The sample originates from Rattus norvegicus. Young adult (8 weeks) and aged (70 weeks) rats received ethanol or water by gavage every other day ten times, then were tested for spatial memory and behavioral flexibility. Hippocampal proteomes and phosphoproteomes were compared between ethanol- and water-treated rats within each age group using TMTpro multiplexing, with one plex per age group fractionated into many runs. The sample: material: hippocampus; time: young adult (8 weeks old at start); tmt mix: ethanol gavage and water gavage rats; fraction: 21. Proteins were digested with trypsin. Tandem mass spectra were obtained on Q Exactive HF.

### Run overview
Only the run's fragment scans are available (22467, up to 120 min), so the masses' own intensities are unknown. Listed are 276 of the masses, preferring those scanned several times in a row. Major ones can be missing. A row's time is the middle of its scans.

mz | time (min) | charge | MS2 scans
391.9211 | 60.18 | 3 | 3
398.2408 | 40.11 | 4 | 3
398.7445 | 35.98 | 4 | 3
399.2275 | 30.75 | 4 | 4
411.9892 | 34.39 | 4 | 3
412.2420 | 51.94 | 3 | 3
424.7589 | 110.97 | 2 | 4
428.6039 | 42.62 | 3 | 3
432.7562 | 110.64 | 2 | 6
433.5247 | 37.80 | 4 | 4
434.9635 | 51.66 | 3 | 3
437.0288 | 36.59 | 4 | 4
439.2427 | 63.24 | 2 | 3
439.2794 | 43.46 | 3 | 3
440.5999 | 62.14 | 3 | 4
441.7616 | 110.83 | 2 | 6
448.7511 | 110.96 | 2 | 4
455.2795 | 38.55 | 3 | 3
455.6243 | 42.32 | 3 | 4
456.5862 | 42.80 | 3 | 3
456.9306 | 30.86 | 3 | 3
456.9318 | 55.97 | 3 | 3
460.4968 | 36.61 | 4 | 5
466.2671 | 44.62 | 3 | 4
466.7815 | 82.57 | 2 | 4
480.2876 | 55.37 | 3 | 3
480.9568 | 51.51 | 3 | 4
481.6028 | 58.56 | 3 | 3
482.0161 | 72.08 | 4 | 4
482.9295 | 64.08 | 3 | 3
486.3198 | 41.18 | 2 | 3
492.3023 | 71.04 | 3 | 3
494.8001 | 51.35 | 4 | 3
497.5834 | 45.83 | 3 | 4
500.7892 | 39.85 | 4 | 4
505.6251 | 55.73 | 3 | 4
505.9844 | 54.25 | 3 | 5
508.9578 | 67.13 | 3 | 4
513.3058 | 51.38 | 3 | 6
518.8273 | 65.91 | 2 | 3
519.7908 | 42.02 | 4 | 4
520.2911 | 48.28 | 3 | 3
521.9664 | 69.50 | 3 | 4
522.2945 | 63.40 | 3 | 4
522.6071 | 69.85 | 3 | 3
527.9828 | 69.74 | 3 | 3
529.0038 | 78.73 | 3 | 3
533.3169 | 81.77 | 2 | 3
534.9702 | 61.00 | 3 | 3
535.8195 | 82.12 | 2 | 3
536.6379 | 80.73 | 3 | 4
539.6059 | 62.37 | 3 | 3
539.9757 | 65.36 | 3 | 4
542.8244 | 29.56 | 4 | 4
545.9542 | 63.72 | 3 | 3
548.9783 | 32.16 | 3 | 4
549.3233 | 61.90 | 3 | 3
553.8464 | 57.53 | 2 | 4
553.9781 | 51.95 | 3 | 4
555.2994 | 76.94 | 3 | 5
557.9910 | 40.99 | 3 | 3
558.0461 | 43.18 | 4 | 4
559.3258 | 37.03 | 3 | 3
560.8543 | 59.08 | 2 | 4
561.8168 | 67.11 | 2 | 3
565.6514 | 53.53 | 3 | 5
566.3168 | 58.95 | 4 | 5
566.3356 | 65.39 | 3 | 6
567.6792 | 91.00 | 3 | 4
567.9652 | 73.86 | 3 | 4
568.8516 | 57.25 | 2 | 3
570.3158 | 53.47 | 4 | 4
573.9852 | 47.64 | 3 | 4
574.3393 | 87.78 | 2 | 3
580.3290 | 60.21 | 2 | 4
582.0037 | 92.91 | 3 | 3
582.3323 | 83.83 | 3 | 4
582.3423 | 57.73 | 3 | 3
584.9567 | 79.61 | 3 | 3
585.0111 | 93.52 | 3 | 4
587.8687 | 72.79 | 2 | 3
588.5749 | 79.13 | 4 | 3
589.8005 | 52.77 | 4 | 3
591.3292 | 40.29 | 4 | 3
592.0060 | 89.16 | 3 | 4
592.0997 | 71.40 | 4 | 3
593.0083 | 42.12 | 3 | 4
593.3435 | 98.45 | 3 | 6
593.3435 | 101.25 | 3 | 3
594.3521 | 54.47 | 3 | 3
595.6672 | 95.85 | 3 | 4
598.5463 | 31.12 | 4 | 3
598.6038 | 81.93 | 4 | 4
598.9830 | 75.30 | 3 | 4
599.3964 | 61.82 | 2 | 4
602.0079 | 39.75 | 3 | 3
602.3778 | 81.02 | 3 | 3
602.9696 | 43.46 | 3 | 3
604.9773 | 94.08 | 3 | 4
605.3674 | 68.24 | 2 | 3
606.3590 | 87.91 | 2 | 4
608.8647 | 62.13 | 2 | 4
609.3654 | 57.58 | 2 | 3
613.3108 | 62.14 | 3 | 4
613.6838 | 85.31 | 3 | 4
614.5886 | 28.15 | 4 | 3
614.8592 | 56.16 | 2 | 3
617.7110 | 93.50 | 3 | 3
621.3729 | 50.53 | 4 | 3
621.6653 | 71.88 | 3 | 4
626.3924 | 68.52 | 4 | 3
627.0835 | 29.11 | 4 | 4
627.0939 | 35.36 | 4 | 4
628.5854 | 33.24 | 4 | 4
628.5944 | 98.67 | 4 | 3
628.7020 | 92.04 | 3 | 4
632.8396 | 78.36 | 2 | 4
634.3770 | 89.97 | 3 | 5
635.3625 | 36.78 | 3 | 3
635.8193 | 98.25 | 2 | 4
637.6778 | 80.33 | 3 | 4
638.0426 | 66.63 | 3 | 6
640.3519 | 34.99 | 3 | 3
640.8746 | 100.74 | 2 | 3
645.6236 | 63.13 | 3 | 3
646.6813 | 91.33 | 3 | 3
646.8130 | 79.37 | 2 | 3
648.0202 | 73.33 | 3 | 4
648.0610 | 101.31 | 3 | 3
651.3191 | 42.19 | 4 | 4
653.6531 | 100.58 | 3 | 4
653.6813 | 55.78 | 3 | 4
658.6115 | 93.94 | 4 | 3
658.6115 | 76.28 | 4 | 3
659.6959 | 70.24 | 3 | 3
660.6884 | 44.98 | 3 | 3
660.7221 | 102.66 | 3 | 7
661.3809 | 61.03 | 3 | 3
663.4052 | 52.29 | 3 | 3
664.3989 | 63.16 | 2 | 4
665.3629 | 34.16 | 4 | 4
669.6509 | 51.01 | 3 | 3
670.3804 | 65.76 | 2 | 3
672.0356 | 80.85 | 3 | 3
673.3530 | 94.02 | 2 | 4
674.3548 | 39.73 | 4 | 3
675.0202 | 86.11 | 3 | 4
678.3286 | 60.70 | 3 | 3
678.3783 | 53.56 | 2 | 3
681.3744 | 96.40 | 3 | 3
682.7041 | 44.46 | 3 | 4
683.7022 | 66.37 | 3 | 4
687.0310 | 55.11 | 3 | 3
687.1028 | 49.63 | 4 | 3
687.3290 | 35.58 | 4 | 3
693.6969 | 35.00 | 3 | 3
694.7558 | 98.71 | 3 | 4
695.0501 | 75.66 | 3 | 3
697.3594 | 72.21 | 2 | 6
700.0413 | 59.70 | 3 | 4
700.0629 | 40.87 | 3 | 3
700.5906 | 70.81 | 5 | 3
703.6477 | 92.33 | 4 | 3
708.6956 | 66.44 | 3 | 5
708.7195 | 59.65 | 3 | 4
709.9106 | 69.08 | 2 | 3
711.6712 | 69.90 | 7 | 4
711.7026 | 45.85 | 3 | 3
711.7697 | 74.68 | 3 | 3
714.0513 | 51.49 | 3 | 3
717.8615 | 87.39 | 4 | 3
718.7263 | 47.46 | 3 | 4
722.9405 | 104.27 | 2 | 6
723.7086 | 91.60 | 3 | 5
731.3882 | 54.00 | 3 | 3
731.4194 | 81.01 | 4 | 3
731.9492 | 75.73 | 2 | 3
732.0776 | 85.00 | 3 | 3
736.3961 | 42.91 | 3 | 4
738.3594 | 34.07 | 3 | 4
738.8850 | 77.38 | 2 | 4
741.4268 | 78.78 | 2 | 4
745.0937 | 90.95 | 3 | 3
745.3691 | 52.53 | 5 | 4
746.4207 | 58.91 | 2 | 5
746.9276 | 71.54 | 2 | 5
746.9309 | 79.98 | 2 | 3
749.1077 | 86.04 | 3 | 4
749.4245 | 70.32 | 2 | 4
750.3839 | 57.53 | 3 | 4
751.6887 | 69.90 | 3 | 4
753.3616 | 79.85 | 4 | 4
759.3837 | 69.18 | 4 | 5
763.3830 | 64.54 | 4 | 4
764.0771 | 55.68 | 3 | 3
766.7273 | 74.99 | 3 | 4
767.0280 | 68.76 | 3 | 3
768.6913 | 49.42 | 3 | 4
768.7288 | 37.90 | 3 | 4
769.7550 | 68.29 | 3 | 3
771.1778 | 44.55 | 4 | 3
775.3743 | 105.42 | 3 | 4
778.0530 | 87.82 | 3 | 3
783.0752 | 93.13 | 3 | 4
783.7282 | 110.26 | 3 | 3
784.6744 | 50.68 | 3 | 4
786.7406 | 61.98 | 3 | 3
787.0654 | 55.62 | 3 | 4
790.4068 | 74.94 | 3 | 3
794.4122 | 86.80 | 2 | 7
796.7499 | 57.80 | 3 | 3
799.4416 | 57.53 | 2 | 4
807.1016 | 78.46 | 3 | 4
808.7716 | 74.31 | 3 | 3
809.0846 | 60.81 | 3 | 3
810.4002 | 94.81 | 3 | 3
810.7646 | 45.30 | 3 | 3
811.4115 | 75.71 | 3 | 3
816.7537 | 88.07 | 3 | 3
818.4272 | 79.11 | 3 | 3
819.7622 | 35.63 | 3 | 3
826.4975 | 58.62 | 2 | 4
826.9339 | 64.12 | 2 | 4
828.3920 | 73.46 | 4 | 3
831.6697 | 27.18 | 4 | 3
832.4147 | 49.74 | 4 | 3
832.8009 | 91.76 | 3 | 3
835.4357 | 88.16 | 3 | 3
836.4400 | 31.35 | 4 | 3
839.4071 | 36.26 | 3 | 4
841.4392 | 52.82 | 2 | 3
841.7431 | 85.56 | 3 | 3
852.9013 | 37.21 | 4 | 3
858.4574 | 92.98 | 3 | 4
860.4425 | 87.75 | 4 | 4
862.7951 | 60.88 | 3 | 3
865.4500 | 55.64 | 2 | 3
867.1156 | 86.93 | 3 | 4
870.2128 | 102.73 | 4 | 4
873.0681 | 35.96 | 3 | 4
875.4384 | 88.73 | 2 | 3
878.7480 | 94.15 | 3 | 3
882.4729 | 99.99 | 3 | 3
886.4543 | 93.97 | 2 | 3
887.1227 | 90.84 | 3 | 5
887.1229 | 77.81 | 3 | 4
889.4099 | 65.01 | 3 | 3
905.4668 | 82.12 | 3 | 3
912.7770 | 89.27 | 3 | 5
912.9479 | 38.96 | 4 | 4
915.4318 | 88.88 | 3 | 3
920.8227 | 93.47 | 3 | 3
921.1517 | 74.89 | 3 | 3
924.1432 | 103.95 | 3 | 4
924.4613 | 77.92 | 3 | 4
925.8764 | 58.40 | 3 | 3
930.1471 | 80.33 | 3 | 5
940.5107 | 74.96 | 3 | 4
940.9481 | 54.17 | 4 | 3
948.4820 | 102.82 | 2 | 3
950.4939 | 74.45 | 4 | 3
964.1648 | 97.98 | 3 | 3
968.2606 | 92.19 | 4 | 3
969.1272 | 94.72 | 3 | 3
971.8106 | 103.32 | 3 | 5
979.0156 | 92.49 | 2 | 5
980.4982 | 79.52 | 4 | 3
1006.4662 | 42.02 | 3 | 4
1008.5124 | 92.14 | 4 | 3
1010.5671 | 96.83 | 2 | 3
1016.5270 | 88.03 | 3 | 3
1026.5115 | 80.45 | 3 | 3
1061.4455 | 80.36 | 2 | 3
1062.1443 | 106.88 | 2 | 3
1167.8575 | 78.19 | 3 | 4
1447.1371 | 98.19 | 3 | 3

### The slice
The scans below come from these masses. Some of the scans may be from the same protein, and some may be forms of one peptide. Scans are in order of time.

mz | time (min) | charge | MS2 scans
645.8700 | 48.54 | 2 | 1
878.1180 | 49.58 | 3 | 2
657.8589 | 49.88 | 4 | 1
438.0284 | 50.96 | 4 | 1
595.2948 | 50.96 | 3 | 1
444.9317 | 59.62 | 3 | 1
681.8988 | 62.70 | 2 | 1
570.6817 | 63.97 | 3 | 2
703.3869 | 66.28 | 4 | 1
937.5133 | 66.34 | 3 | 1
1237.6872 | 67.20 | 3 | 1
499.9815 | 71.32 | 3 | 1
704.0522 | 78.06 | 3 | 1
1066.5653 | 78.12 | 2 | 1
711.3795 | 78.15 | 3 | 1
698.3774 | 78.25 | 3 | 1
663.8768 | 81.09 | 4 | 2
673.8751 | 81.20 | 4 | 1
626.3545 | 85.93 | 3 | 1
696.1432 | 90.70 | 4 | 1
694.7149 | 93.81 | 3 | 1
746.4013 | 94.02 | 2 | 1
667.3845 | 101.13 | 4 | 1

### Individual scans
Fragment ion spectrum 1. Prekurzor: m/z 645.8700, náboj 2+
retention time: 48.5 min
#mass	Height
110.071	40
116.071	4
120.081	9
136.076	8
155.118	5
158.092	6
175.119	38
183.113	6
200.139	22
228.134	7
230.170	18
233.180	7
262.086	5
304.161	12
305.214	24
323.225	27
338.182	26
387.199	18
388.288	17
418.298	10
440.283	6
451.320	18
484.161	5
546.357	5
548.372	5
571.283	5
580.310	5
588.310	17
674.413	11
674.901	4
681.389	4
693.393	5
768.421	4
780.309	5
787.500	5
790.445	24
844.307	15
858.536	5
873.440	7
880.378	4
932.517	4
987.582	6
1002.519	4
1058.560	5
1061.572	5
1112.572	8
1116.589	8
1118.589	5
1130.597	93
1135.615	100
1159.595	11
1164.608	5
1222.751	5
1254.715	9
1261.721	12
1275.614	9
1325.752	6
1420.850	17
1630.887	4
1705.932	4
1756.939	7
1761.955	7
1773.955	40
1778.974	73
Plausible peptides:
  (tmtpro)-LQQLAEER	90%
Protein: Spectrin alpha chain, non-erythrocytic 1 (Sptan1, P16086)
Labelled peaks: 158.09 = y1-NH3, 175.12 = y1, 304.16 = y2, 305.21 = cleaved tag, 418.30 = b1, 546.36 = b2, 674.41 = b3, 787.50 = b4, 858.54 = b5, 873.44 = y7, 987.58 = b6

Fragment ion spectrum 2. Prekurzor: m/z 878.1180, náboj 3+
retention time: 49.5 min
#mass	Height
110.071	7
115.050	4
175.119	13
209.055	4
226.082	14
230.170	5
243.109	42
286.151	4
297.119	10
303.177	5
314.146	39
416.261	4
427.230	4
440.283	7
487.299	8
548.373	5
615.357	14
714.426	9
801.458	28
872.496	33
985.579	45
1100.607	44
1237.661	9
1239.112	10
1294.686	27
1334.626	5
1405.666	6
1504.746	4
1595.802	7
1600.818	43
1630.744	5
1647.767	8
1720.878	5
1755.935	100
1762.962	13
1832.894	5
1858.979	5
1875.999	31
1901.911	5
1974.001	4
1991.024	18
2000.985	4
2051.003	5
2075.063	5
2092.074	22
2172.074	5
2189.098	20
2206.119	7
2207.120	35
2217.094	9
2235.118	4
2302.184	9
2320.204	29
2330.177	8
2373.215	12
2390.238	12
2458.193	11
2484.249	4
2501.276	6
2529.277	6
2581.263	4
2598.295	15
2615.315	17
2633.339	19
Plausible peptides:
  (tmtpro)-NQALNTDNYGHDLASVQALQR	99%
Protein: Spectrin alpha chain, non-erythrocytic 1 (Sptan1, P16086)
Labelled peaks: 110.07 = imm H, 175.12 = y1, 286.15 = y2-NH3, 303.18 = y2, 416.26 = y3, 427.23 = QALN internal, 487.30 = y4, 615.36 = y5, 714.43 = y6, 801.46 = y7, 872.50 = y8, 985.58 = y9, 1100.61 = y10, 1237.66 = y11, 1294.69 = y12, 1630.74 = b12-NH3, 1647.77 = b12, 1901.91 = y17, 2189.10 = a18, 2217.09 = b18, 2302.18 = a19, 2330.18 = b19

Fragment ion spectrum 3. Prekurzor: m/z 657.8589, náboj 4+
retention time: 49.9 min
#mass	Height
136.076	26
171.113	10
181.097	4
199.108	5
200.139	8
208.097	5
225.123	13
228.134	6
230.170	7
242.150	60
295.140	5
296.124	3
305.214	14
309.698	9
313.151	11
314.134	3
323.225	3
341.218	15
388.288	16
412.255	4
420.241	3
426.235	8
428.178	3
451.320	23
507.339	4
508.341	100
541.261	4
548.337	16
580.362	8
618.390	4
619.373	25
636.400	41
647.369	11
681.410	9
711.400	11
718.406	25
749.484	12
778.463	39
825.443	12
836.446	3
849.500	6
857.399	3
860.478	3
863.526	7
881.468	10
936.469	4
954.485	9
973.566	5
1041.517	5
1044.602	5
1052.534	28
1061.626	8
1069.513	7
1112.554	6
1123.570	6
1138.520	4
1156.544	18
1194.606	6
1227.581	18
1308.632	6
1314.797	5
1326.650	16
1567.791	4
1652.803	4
Plausible peptides:
  LQVASDENYK(tmtpro)DPTNLQGK(tmtpro)	99%
Protein: Spectrin alpha chain, non-erythrocytic 1 (Sptan1, P16086)
Labelled peaks: 136.08 = imm Y, 171.11 = VA internal, 181.10 = PT-H2O internal, 199.11 = PT internal, 200.14 = QV-CO internal, 225.12 = b2-NH3, 228.13 = QV internal, 242.15 = b2, 295.14 = PTN-H2O internal, 296.12 = DPT-H2O internal, 305.21 = cleaved tag, 313.15 = PTN internal, 314.13 = DPT internal, 341.22 = b3, 412.26 = b4, 426.24 = PTNL internal, 428.18 = DPTN internal, 451.32 = y1, 508.34 = y2, 548.34 = K(tmtpro)D internal, 618.39 = y3-H2O, 619.37 = y3-NH3, 636.40 = y3, 711.40 = YK(tmtpro)D internal, 749.48 = y4, 825.44 = NYK(tmtpro)D internal, 857.40 = b8, 863.53 = y5, 1044.60 = y7-NH3, 1052.53 = b16-NH3²⁺, 1061.63 = y7, 1567.79 = b11

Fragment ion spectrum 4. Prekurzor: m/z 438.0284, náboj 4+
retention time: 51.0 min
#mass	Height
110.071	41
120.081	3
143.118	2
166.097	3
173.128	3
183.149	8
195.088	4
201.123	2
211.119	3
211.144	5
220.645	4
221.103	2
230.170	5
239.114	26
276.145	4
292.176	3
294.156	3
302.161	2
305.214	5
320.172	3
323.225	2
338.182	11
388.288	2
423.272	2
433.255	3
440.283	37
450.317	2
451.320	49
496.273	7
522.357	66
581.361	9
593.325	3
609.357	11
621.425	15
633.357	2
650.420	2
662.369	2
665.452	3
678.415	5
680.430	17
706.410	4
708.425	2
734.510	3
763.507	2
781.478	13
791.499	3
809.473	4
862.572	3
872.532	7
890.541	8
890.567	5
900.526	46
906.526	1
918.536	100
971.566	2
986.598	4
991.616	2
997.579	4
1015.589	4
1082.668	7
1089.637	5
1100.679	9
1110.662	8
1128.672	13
Plausible peptides:
  (tmtpro)-HTVLYPLVAK(tmtpro)	99%
Protein: AH receptor-interacting protein (Aip, Q5FWY5)
Labelled peaks: 110.07 = imm H, 173.13 = TV-CO internal, 183.15 = PL-CO internal, 201.12 = TV internal, 211.14 = PL internal, 305.21 = cleaved tag, 451.32 = y1, 522.36 = y2, 621.43 = y3, 734.51 = y4, 890.54 = a5, 900.53 = b5-H2O, 918.54 = b5, 997.58 = b6-H2O, 1015.59 = b6, 1100.68 = a7, 1110.66 = b7-H2O, 1128.67 = b7

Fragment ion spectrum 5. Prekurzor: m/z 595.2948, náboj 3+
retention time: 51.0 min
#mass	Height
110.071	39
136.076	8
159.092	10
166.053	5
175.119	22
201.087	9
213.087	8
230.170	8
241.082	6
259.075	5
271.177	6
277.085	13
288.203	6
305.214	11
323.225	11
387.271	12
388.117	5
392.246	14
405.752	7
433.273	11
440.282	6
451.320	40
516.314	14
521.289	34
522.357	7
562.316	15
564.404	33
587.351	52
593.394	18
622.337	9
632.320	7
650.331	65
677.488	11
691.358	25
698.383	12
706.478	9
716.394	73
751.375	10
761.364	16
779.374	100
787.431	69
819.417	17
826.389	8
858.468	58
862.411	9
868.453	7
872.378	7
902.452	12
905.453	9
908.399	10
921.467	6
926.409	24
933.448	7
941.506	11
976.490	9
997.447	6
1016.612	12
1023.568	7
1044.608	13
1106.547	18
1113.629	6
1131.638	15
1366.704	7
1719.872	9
Plausible peptides:
  (tmtpro)-SEEEM(ox)AAEAEVLR	99%
Protein: Bis(5'-adenosyl)-triphosphatase (Fhit, A0A8I6AAY9)
Labelled peaks: 175.12 = y1, 201.09 = AE internal, 259.08 = EM(ox)-H2O internal, 271.18 = y2-NH3, 277.09 = EM(ox) internal, 288.20 = y2, 305.21 = cleaved tag, 387.27 = y3, 392.25 = b1, 516.31 = y4, 521.29 = b2, 587.35 = y5, 622.34 = a3, 632.32 = b3-H2O, 650.33 = b3, 698.38 = y6-H2O, 716.39 = y6, 751.38 = a4, 761.36 = b4-H2O, 779.37 = b4, 787.43 = y7, 858.47 = y8, 862.41 = b5-CH4SO, 908.40 = b5-H2O, 926.41 = b5, 933.45 = b6-CH4SO, 941.51 = y9-CH4SO, 997.45 = b6

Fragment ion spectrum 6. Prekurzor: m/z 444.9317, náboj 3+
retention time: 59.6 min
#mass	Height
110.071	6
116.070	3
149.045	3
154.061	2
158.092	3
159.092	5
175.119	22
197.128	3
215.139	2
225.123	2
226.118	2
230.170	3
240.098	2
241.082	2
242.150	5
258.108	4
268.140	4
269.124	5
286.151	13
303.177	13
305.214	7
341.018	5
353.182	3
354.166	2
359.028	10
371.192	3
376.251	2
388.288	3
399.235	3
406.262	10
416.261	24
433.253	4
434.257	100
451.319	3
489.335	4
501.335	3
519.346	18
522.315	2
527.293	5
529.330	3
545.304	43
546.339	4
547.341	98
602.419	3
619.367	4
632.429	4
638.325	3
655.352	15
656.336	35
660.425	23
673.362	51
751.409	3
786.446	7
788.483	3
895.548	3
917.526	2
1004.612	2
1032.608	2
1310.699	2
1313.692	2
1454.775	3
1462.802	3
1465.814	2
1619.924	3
Plausible peptides:
  (tmtpro)-EILQEIQR	90%
  (tmtpro)-ELIQEIQR	10%
Protein: Dystrobrevin, alpha (Dtna, A0A8I6AQU5) (or a close relative)
Labelled peaks under the best match: 158.09 = y1-NH3, 175.12 = y1, 240.10 = QE-H2O internal, 242.15 = LQ internal, 258.11 = QE internal, 286.15 = y2-NH3, 303.18 = y2, 305.21 = cleaved tag, 353.18 = LQE-H2O internal, 371.19 = LQE internal, 399.24 = y3-NH3, 406.26 = a1, 416.26 = y3, 434.26 = b1, 519.35 = a2, 527.29 = y4-H2O, 529.33 = b2-H2O, 545.30 = y4, 547.34 = b2, 632.43 = a3, 655.35 = y5-H2O, 656.34 = y5-NH3, 660.43 = b3, 673.36 = y5, 786.45 = y6, 788.48 = b4, 917.53 = b5

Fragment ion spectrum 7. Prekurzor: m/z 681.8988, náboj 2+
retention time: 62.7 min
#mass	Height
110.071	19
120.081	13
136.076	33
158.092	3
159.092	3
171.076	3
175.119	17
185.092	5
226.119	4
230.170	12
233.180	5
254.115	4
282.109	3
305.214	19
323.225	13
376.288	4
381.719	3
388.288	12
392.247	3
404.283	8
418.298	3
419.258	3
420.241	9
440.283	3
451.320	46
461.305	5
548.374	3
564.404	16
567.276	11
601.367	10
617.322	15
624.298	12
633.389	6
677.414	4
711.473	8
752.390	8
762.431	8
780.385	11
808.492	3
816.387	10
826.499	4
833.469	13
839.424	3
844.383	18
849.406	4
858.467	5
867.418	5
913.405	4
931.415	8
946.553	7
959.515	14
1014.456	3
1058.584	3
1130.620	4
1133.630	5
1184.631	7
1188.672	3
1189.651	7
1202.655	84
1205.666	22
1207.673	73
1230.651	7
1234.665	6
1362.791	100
Plausible peptides:
  (tmtpro)-VTGAEALLER	90%
Protein: Spectrin alpha chain, non-erythrocytic 1 (Sptan1, P16086)
Labelled peaks: 158.09 = y1-NH3, 175.12 = y1, 305.21 = cleaved tag, 376.29 = a1, 404.28 = b1, 601.37 = y5, 633.39 = b4, 762.43 = b5, 833.47 = b6, 858.47 = y8, 946.55 = b7, 959.52 = y9, 1188.67 = b9, 1362.79 = p

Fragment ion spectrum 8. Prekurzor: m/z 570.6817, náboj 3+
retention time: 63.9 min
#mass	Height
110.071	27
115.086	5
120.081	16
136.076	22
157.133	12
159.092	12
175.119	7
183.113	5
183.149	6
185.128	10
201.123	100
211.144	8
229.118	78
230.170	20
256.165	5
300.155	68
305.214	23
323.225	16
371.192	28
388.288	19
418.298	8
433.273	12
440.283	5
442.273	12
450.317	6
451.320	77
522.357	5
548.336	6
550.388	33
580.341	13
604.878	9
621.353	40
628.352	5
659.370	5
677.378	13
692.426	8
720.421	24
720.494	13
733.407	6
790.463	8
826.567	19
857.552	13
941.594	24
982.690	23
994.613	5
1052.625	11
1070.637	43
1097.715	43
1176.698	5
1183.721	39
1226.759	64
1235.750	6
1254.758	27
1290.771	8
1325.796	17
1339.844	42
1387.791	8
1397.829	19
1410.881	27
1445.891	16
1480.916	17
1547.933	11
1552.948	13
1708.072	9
Plausible peptides:
  DLAALEDK(tmtpro)VK(tmtpro)	99%
Protein: Spectrin alpha chain, non-erythrocytic 1 (Sptan1, P16086)
Labelled peaks: 157.13 = LA-CO internal, 185.13 = LA internal, 201.12 = a2, 229.12 = b2, 256.17 = LAA internal, 300.16 = b3, 305.21 = cleaved tag, 371.19 = b4, 451.32 = y1, 548.34 = DK(tmtpro) internal, 550.39 = y2, 604.88 = y5-H2O²⁺, 621.35 = b9-H2O²⁺, 659.37 = EDK(tmtpro)-H2O internal, 677.38 = EDK(tmtpro) internal, 790.46 = LEDK(tmtpro) internal, 982.69 = y3, 1097.72 = y4, 1226.76 = y5, 1339.84 = y6, 1410.88 = y7

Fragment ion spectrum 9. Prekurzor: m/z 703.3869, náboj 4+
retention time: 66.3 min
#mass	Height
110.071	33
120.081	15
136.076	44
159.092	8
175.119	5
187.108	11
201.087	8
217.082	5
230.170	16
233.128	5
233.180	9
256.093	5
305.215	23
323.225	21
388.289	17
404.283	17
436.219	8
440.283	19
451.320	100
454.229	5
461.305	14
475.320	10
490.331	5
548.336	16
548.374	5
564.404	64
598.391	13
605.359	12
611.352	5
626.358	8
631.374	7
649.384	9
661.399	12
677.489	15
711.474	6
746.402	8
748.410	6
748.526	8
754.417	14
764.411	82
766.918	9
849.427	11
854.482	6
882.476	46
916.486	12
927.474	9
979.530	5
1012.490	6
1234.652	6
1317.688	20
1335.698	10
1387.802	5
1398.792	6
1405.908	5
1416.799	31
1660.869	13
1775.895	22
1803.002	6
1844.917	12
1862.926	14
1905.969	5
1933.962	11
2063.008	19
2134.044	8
Plausible peptides:
  (tmtpro)-VGSTDYGK(tmtpro)DEDSAEALLK(tmtpro)	99%
Protein: Spectrin alpha chain, non-erythrocytic 1 (Sptan1, P16086)
Labelled peaks: 136.08 = imm Y, 201.09 = AE internal, 217.08 = TD internal, 305.22 = cleaved tag, 404.28 = b1, 451.32 = y1, 461.31 = b2, 490.33 = GK(tmtpro) internal, 548.34 = b3, 564.40 = y2, 605.36 = GK(tmtpro)D internal, 631.37 = b4-H2O, 649.38 = b4, 677.49 = y3, 746.40 = b5-H2O, 748.53 = y4, 764.41 = b5, 927.47 = b6, 1398.79 = b8-H2O, 1416.80 = b8, 1660.87 = b10, 1775.90 = b11, 1844.92 = b12-H2O, 1862.93 = b12, 1905.97 = a13, 1933.96 = b13, 2063.01 = b14, 2134.04 = b15

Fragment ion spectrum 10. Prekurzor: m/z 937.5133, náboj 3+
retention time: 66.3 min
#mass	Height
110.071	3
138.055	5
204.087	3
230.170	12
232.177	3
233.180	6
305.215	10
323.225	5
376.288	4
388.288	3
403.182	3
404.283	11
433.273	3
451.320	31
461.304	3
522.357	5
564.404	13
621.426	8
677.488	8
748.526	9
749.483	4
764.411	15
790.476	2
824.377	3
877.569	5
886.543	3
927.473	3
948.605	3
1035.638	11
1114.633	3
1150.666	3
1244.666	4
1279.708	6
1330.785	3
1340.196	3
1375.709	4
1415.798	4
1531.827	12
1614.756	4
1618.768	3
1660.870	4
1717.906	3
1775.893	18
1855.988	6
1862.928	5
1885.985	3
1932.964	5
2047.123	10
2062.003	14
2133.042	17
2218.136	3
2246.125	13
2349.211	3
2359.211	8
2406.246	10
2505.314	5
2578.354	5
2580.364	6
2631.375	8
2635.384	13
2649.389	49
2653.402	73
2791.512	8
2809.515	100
Same neutral mass as scan 9, at another charge and at about the same time. Shared peaks include scan 9's b6, b10, b11, b12, y1, y2, y3 and y4.
Plausible peptides:
  (tmtpro)-VGSTDYGK(tmtpro)DEDSAEALLK(tmtpro)	99%
Protein: Spectrin alpha chain, non-erythrocytic 1 (Sptan1, P16086)
Labelled peaks: 305.22 = cleaved tag, 376.29 = a1, 404.28 = b1, 451.32 = y1, 461.30 = b2, 564.40 = y2, 677.49 = y3, 748.53 = y4, 764.41 = b5, 877.57 = y5, 927.47 = b6, 948.61 = y6, 1035.64 = y7, 1150.67 = y8, 1279.71 = y9, 1531.83 = b9, 1660.87 = b10, 1775.89 = b11, 1862.93 = b12, 2047.12 = y13

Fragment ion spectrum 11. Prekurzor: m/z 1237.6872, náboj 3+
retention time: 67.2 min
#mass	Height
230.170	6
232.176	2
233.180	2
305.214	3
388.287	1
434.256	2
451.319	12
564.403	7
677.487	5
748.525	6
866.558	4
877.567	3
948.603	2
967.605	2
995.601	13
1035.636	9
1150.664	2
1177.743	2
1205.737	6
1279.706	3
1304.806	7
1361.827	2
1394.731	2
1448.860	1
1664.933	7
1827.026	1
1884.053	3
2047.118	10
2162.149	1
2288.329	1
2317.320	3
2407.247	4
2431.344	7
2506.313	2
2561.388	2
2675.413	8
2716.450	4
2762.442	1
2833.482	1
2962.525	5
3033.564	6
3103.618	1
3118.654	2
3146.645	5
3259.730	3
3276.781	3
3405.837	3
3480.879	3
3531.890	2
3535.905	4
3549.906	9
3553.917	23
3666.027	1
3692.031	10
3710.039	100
Relative to scan 9, this peptide measures about 900.52 Da heavier. Recurring here: scan 9's y1, y2, y3 and y4. Shifted by that mass: that scan's b1 to 1304.81 (b6 here), b2 to 1361.83 (b7 here), b3 to 1448.86 (b8 here), b5 to 1664.93 (b10 here), b8 to 2317.32 (b13 here).
Plausible peptides:
  (tmtpro)-EK(tmtpro)EPIVGSTDYGK(tmtpro)DEDSAEALLK(tmtpro)	99%
Protein: Spectrin alpha chain, non-erythrocytic 1 (Sptan1, P16086)
Labelled peaks: 305.21 = cleaved tag, 434.26 = b1, 451.32 = y1, 564.40 = y2, 677.49 = y3, 748.53 = y4, 866.56 = b2, 877.57 = y5, 948.60 = y6, 967.61 = a3, 995.60 = b3, 1035.64 = y7, 1150.66 = y8, 1177.74 = a5, 1205.74 = b5, 1279.71 = y9, 1304.81 = b6, 1361.83 = b7, 1394.73 = y10, 1448.86 = b8, 1664.93 = b10, 1827.03 = y11, 1884.05 = y12, 2047.12 = y13, 2162.15 = y14, 2317.32 = b13, 2407.25 = y17, 2506.31 = y18, 2561.39 = b15, 2716.45 = y20

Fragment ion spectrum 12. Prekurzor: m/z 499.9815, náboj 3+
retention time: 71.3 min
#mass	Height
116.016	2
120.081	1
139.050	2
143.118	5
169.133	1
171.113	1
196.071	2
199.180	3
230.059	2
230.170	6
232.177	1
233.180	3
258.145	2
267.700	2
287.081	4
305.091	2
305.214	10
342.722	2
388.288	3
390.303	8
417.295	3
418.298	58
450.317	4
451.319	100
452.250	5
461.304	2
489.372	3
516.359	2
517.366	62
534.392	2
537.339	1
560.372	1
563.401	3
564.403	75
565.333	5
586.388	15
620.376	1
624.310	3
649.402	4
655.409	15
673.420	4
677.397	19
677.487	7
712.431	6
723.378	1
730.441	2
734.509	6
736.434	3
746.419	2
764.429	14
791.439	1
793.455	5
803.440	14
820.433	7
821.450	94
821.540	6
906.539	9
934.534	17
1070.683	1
Plausible peptides:
  (tmtpro)-LVC(cam)SGLLK(tmtpro)	99%
Protein: Pcyox1l protein (Pcyox1l, B5DEI0)
Labelled peaks: 143.12 = GL-CO internal, 171.11 = GL internal, 258.15 = SGL internal, 287.08 = C(cam)SG-H2O internal, 305.09 = C(cam)SG internal, 305.21 = cleaved tag, 390.30 = a1, 418.30 = b1, 451.32 = y1, 489.37 = a2, 517.37 = b2, 564.40 = y2, 649.40 = a3, 677.40 = b3, 677.49 = y3, 734.51 = y4, 736.43 = a4, 746.42 = b4-H2O, 764.43 = b4, 793.46 = a5, 803.44 = b5-H2O, 821.45 = b5, 821.54 = y5, 906.54 = a6, 934.53 = b6

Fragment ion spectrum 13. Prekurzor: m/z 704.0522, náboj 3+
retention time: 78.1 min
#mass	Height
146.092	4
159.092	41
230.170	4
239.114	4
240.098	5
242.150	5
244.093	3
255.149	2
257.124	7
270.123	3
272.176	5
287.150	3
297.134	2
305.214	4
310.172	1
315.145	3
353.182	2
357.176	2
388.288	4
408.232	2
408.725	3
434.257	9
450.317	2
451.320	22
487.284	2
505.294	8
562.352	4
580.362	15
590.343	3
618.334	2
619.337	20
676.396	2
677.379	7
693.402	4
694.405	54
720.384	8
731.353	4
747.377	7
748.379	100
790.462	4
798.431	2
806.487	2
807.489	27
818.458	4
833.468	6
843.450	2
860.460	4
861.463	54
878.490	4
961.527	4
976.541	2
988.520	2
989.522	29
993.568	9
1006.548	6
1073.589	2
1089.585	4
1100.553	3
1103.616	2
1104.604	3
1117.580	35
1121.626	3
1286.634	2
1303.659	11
Plausible peptides:
  (tmtpro)-EANELQQWINEK(tmtpro)	99%
Protein: Spectrin alpha chain, non-erythrocytic 1 (Sptan1, P16086)
Labelled peaks: 159.09 = imm W, 242.15 = LQ internal, 244.09 = NE internal, 257.12 = QQ internal, 287.15 = QW-CO internal, 305.21 = cleaved tag, 315.15 = QW internal, 357.18 = NEL internal, 434.26 = b1, 451.32 = y1, 487.28 = b2-H2O, 505.29 = b2, 562.35 = y2-H2O, 580.36 = y2, 619.34 = b3, 676.40 = y3-H2O, 677.38 = y3-NH3, 694.41 = y3, 720.38 = a4, 731.35 = b4-NH3, 748.38 = b4, 790.46 = y4-NH3, 807.49 = y4, 833.47 = a5, 843.45 = b5-H2O, 861.46 = b5, 961.53 = a6, 976.54 = y5-NH3, 989.52 = b6, 993.57 = y5, 1089.59 = a7, 1100.55 = b7-NH3, 1103.62 = y6-H2O, 1104.60 = y6-NH3, 1117.58 = b7, 1121.63 = y6, 1286.63 = b8-NH3, 1303.66 = b8

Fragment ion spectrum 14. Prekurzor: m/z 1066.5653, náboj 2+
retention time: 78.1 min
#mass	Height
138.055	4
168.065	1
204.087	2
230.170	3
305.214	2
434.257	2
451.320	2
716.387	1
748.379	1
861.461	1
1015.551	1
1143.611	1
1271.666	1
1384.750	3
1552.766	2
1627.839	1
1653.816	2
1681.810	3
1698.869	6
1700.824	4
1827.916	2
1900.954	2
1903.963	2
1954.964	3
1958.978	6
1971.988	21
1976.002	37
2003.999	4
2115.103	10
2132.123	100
Plausible peptides:
  (tmtpro)-EANELQQWINEK(tmtpro) + a sodium ion in place of a proton (+21.982 Da) (site open)	40%
Protein: Spectrin alpha chain, non-erythrocytic 1 (Sptan1, P16086), if the peptide is right
Labelled peaks: 305.21 = cleaved tag, 434.26 = b1, 451.32 = y1, 716.39 = y3, 748.38 = b4, 861.46 = b5, 1015.55 = y5, 1143.61 = y6, 1271.67 = y7, 1384.75 = y8, 1627.84 = y10, 1653.82 = a11, 1681.81 = b11, 1698.87 = y11, 2132.12 = p

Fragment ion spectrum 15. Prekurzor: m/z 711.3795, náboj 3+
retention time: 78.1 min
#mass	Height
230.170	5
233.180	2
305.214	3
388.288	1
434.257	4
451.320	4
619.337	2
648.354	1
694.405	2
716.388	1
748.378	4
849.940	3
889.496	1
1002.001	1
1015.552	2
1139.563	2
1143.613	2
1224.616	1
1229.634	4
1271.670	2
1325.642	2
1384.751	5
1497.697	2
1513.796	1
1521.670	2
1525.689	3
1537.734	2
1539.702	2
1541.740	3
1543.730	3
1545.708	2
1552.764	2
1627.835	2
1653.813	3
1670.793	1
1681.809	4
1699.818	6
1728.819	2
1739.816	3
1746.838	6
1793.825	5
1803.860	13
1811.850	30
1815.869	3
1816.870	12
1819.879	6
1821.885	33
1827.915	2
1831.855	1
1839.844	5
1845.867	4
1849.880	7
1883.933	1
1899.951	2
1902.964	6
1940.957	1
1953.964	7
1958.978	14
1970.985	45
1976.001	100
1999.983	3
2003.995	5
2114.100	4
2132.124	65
Plausible peptides: no confident match

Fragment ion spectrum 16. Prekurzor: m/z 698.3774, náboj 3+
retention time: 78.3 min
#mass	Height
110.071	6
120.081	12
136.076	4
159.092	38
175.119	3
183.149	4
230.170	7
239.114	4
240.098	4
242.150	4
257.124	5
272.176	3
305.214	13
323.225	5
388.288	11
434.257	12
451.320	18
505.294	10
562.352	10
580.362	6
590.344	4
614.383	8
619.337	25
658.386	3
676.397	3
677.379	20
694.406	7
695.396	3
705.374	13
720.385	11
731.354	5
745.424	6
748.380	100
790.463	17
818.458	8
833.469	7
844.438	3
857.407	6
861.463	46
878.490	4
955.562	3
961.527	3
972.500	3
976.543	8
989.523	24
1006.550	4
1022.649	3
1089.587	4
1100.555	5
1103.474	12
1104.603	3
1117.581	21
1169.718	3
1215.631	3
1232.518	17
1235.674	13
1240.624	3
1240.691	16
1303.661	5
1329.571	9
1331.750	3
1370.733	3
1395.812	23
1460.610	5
Plausible peptides:
  (tmtpro)-EANELQQWIN(-nh3)EK(tmtpro)	35%
Protein: Spectrin alpha chain, non-erythrocytic 1 (Sptan1, P16086), if the peptide is right
Labelled peaks: 159.09 = imm W, 242.15 = LQ internal, 257.12 = QQ internal, 305.21 = cleaved tag, 434.26 = b1, 451.32 = y1, 505.29 = b2, 562.35 = y2-H2O, 580.36 = y2, 619.34 = b3, 677.38 = y3, 720.39 = a4, 731.35 = b4-NH3, 748.38 = b4, 790.46 = y4, 833.47 = a5, 844.44 = b5-NH3, 861.46 = b5, 961.53 = a6, 972.50 = b6-NH3, 976.54 = y5, 989.52 = b6, 1089.59 = a7, 1100.56 = b7-NH3, 1104.60 = y6, 1117.58 = b7, 1215.63 = y7-NH3, 1303.66 = b8

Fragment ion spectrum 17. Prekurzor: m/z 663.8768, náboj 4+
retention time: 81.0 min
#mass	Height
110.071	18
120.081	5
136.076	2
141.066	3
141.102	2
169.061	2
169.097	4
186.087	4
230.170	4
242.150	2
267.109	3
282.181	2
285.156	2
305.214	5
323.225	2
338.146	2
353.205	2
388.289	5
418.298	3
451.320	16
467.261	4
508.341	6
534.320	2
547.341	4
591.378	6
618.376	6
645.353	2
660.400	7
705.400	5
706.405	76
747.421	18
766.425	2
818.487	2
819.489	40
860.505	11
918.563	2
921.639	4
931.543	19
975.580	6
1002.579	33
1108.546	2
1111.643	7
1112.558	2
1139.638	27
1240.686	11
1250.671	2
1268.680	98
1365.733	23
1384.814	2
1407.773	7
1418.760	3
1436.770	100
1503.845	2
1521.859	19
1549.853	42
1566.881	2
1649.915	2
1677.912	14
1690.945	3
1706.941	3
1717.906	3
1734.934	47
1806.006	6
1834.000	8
Plausible peptides:
  (tmtpro)-LEAELAAHEPAIQGVLDT(-h2o)GK(tmtpro)	85%
  (tmtpro)-LEAELAAHEPAIQGVLD(-h2o)TGK(tmtpro)	5%
Protein: Spectrin alpha chain, non-erythrocytic 1 (Sptan1, P16086)
Labelled peaks under the best match: 110.07 = imm H, 141.07 = T(-h2o)G internal, 141.10 = PA-CO internal, 169.10 = PA internal, 186.09 = QG internal, 242.15 = IQ internal, 267.11 = HE internal, 282.18 = PAI internal, 285.16 = QGV internal, 305.21 = cleaved tag, 338.15 = AHE internal, 418.30 = b1, 451.32 = y1, 467.26 = PAIQG internal, 508.34 = y2, 547.34 = b2, 591.38 = y3, 618.38 = b3, 706.41 = y4, 747.42 = b4, 766.43 = b12-H2O²⁺, 819.49 = y5, 860.51 = b5, 918.56 = y6, 931.54 = b6, 975.58 = y7, 1002.58 = b7, 1111.64 = a8, 1139.64 = b8, 1240.69 = a9, 1250.67 = b9-H2O, 1268.68 = b9, 1365.73 = b10, 1384.81 = y11, 1418.76 = b11-H2O, 1436.77 = b11, 1521.86 = a12, 1549.85 = b12, 1649.92 = a13, 1677.91 = b13, 1706.94 = a14, 1717.91 = b14-NH3, 1734.93 = b14, 1806.01 = a15, 1834.00 = b15

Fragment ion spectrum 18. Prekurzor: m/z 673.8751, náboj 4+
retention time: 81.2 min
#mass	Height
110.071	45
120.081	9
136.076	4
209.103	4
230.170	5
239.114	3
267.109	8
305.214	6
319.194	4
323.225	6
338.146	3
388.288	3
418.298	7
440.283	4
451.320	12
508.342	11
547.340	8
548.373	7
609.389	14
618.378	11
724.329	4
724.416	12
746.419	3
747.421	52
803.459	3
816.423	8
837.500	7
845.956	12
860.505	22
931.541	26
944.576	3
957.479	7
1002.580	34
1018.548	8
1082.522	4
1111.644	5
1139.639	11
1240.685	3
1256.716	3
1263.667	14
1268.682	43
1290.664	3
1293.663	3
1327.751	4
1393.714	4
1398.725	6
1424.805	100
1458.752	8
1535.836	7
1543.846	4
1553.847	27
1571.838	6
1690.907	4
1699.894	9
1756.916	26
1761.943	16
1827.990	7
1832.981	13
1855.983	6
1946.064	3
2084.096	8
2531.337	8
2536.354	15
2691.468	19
Plausible peptides: not identified

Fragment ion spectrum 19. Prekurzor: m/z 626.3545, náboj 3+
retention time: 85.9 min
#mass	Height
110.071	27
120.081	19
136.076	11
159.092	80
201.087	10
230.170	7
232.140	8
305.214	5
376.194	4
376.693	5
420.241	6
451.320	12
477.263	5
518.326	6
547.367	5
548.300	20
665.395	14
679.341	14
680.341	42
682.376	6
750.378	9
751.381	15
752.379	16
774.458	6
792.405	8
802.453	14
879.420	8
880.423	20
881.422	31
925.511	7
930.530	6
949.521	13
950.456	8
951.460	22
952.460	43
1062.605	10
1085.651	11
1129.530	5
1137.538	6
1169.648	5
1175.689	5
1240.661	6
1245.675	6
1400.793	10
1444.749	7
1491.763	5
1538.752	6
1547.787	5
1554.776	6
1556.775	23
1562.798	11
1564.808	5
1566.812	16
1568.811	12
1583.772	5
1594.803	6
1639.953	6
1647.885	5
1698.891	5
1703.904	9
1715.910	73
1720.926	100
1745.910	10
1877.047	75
Plausible peptides:
  (tmtpro)-GDSLDSVEALIK(tmtpro), carrying a sodium ion in place of a proton (+21.982 Da) at an undetermined site	15%
  (tmtpro)-GDSLDSVEALLK(tmtpro), carrying a sodium ion in place of a proton (+21.982 Da) at an undetermined site	15%
Protein: Spectrin alpha chain, non-erythrocytic 1 (Sptan1, P16086), if the peptide is right
Labelled peaks under the best match: 305.21 = cleaved tag, 451.32 = y1, 477.26 = b2, 792.41 = b5, 1085.65 = y7, 1129.53 = b8, 1400.79 = y10, 1877.05 = p

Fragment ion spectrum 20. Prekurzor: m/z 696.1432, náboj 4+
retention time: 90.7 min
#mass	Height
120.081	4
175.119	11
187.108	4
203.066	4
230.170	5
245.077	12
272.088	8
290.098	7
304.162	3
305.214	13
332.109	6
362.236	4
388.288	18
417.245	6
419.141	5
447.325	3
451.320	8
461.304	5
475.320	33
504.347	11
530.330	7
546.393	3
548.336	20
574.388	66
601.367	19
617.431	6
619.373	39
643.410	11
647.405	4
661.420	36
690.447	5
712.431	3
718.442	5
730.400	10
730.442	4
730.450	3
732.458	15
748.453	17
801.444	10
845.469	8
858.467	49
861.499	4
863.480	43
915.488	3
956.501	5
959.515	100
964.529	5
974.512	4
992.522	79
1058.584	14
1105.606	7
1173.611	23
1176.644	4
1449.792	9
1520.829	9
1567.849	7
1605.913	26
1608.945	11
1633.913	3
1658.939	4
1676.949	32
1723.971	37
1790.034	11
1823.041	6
Compared with scan 7, this peptide measures about 1418.76 Da heavier. Recurring here: scan 7's y1, y5, y8 and y9. Moved by the same mass: scan 7's b1 to 1823.04 (b12 here).
Plausible peptides:
  (tmtpro)-GLVSSDELAK(tmtpro)DVTGAEALLER	99%
Protein: Spectrin alpha chain, non-erythrocytic 1 (Sptan1, P16086)
Labelled peaks: 175.12 = y1, 187.11 = VS internal, 203.07 = SD internal, 245.08 = DE internal, 272.09 = SSD-H2O internal, 290.10 = SSD internal, 304.16 = y2, 305.21 = cleaved tag, 332.11 = SDE internal, 362.24 = b1, 417.25 = y3, 419.14 = SSDE internal, 447.33 = a2, 475.32 = b2, 504.35 = AK(tmtpro) internal, 530.33 = y4, 546.39 = a3, 548.34 = K(tmtpro)D internal, 574.39 = b3, 601.37 = y5, 617.43 = LAK(tmtpro) internal, 619.37 = AK(tmtpro)D internal, 643.41 = b4-H2O, 647.41 = K(tmtpro)DV internal, 661.42 = b4, 718.44 = AK(tmtpro)DV internal, 730.44 = b5-H2O, 732.46 = LAK(tmtpro)D internal, 748.45 = b5, 801.44 = y7, 845.47 = b6-H2O, 858.47 = y8, 863.48 = b6, 959.52 = y9, 964.53 = a7, 974.51 = b7-H2O, 992.52 = b7, 1058.58 = y10, 1105.61 = b8, 1173.61 = y11, 1176.64 = b9, 1605.91 = y12, 1608.95 = b10, 1658.94 = y13-H2O, 1676.95 = y13, 1723.97 = b11, 1790.03 = y14, 1823.04 = b12

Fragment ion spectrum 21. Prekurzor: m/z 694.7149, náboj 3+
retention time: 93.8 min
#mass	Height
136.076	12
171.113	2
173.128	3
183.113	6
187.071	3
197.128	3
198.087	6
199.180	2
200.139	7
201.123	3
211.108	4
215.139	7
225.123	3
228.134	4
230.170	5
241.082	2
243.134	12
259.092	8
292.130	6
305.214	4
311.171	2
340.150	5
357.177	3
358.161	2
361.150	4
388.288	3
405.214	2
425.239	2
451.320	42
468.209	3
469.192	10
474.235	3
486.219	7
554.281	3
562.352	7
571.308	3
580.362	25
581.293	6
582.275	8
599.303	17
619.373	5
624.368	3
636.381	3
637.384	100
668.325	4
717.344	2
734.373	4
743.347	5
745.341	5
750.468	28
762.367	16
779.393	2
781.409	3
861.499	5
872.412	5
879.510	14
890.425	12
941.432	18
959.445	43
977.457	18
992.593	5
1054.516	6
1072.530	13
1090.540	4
Plausible peptides:
  QVEELYQSLLELGEK(tmtpro)	99%
Protein: Spectrin alpha chain, non-erythrocytic 1 (Sptan1, P16086)
Labelled peaks: 136.08 = imm Y, 171.11 = LG internal, 173.13 = SL-CO internal, 183.11 = SL-H2O internal, 187.07 = GE internal, 200.14 = a2, 201.12 = SL internal, 211.11 = b2-NH3, 215.14 = EL-CO internal, 225.12 = EL-H2O internal, 228.13 = b2, 241.08 = EE-H2O internal, 243.13 = EL internal, 259.09 = EE internal, 292.13 = YQ internal, 305.21 = cleaved tag, 340.15 = b3-NH3, 357.18 = b3, 358.16 = VEE internal, 405.21 = LYQ internal, 451.32 = y1, 468.21 = b4-H2O, 469.19 = b4-NH3, 486.22 = b4, 562.35 = y2-H2O, 571.31 = a5, 580.36 = y2, 581.29 = b5-H2O, 582.28 = b5-NH3, 599.30 = b5, 619.37 = y3-H2O, 637.38 = y3, 734.37 = a6, 745.34 = b6-NH3, 750.47 = y4, 762.37 = b6, 861.50 = y5-H2O, 872.41 = b7-H2O, 879.51 = y5, 890.43 = b7, 959.45 = b8-H2O, 977.46 = b8, 992.59 = y6, 1072.53 = b9-H2O, 1090.54 = b9

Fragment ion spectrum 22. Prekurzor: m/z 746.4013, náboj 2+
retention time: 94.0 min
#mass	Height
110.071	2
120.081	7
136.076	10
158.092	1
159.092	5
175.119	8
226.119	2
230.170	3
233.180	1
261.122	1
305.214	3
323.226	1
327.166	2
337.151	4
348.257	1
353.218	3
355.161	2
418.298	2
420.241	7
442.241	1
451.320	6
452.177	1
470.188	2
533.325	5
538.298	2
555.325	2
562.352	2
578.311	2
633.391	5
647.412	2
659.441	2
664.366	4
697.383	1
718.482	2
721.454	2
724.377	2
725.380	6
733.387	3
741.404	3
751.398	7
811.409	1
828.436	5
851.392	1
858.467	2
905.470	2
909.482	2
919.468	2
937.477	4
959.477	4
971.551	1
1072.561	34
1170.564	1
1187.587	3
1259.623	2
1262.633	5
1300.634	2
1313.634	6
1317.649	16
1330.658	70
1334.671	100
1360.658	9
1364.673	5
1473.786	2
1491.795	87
Plausible peptides:
  (tmtpro)-DLMSWIN(-nh3)GIR	70%
Protein: Spectrin alpha chain, non-erythrocytic 1 (Sptan1, P16086), if the peptide is right
Labelled peaks: 158.09 = y1-NH3, 159.09 = imm W, 175.12 = y1, 305.21 = cleaved tag, 420.24 = b1, 442.24 = y4, 533.33 = b2, 538.30 = y5-NH3, 555.33 = y5, 664.37 = b3, 724.38 = y6-NH3, 733.39 = b4-H2O, 741.40 = y6, 751.40 = b4, 811.41 = y7-NH3, 828.44 = y7, 909.48 = a5, 919.47 = b5-H2O, 937.48 = b5, 959.48 = y8, 1072.56 = y9, 1491.80 = p

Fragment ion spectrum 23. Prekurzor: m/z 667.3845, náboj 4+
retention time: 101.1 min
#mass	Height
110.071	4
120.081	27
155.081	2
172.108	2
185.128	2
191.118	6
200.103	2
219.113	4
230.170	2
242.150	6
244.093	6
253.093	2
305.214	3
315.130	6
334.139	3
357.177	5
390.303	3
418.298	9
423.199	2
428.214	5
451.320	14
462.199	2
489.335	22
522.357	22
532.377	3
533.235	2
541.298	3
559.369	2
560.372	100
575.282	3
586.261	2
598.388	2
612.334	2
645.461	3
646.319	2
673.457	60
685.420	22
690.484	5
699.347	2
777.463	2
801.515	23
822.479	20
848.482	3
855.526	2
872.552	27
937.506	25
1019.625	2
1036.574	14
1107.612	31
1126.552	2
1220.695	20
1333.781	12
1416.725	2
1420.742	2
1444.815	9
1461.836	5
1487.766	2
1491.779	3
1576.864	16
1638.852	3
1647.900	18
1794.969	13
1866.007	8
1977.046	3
Plausible peptides:
  (tmtpro)-IAALQAFADQLIAVDHYAK(tmtpro)	99%
Protein: Spectrin alpha chain, non-erythrocytic 1 (Sptan1, P16086)
Labelled peaks: 110.07 = imm H, 120.08 = imm F, 172.11 = QA-CO internal, 185.13 = AL internal, 191.12 = AF-CO internal, 200.10 = QA internal, 219.11 = AF internal, 242.15 = LQ internal, 244.09 = DQ internal, 253.09 = DH internal, 305.21 = cleaved tag, 315.13 = ADQ internal, 334.14 = FAD internal, 357.18 = DQL internal, 390.30 = a1, 418.30 = b1, 423.20 = AVDH internal, 428.21 = ADQL internal, 451.32 = y1, 462.20 = FADQ internal, 489.34 = b2, 522.36 = y2, 532.38 = a3, 560.37 = b3, 645.46 = a4, 673.46 = b4, 685.42 = y3, 801.52 = b5, 822.48 = y4, 855.53 = b6-NH3, 872.55 = b6, 937.51 = y5, 1019.63 = b7, 1036.57 = y6, 1107.61 = y7, 1220.70 = y8, 1333.78 = y9, 1444.82 = y10-NH3, 1461.84 = y10, 1576.86 = y11, 1647.90 = y12, 1794.97 = y13, 1866.01 = y14, 1977.05 = y15-NH3

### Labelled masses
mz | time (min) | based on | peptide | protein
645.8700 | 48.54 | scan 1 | (tmtpro)-LQQLAEER | Sptan1
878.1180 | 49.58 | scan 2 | (tmtpro)-NQALNTDNYGHDLASVQALQR | Sptan1
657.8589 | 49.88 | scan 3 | LQVASDENYK(tmtpro)DPTNLQGK(tmtpro) | Sptan1
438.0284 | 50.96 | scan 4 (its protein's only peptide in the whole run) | (tmtpro)-HTVLYPLVAK(tmtpro) | Aip (rests on one peptide)
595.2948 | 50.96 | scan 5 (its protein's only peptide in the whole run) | (tmtpro)-SEEEM(ox)AAEAEVLR | Fhit (rests on one peptide)
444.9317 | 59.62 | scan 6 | (tmtpro)-EILQEIQR | Dtna (or a close relative)
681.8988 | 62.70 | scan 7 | (tmtpro)-VTGAEALLER | Sptan1
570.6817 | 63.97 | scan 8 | DLAALEDK(tmtpro)VK(tmtpro) | Sptan1
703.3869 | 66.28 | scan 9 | (tmtpro)-VGSTDYGK(tmtpro)DEDSAEALLK(tmtpro) | Sptan1
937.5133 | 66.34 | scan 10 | (tmtpro)-VGSTDYGK(tmtpro)DEDSAEALLK(tmtpro) | Sptan1
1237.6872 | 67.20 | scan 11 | (tmtpro)-EK(tmtpro)EPIVGSTDYGK(tmtpro)DEDSAEALLK(tmtpro) | Sptan1
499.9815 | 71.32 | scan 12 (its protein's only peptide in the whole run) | (tmtpro)-LVC(cam)SGLLK(tmtpro) | Pcyox1l (rests on one peptide)
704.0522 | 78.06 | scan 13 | (tmtpro)-EANELQQWINEK(tmtpro) | Sptan1
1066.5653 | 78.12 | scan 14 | (tmtpro)-EANELQQWINEK(tmtpro) with a sodium ion in place of a proton (+21.982 Da); the site is not settled (only a guess) | Sptan1, if the peptide is right
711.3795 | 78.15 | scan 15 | unknown | -
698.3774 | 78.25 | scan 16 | (tmtpro)-EANELQQWIN(-nh3)EK(tmtpro) (only a guess) | Sptan1, if the peptide is right
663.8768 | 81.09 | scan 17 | (tmtpro)-LEAELAAHEPAIQGVLDT(-h2o)GK(tmtpro) (site uncertain) | Sptan1
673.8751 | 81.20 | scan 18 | unknown | -
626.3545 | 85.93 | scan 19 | (tmtpro)-GDSLDSVEALIK(tmtpro), carrying a sodium ion in place of a proton (+21.982 Da) at an undetermined site (only a guess) | Sptan1, if the peptide is right
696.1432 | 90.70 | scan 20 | (tmtpro)-GLVSSDELAK(tmtpro)DVTGAEALLER | Sptan1
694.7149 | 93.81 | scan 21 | QVEELYQSLLELGEK(tmtpro) | Sptan1
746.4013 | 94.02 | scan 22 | (tmtpro)-DLMSWIN(-nh3)GIR (uncertain) | Sptan1, if the peptide is right
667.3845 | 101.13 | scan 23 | (tmtpro)-IAALQAFADQLIAVDHYAK(tmtpro) | Sptan1

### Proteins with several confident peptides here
- Scans 1, 2, 3, 7, 8, 9, 10, 11, 13, 17, 20, 21 and 23: 12 peptides of Spectrin alpha chain, non-erythrocytic 1 (Sptan1, P16086). These scans cover residues 64-81, 303-312, 908-930, 1068-1082, 1099-1110, 1218-1225, 1253-1273, 1360-1380, 1501-1519 and 1809-1828 of its 2472 residues. Scans 14, 16, 19 and 22 may belong here too.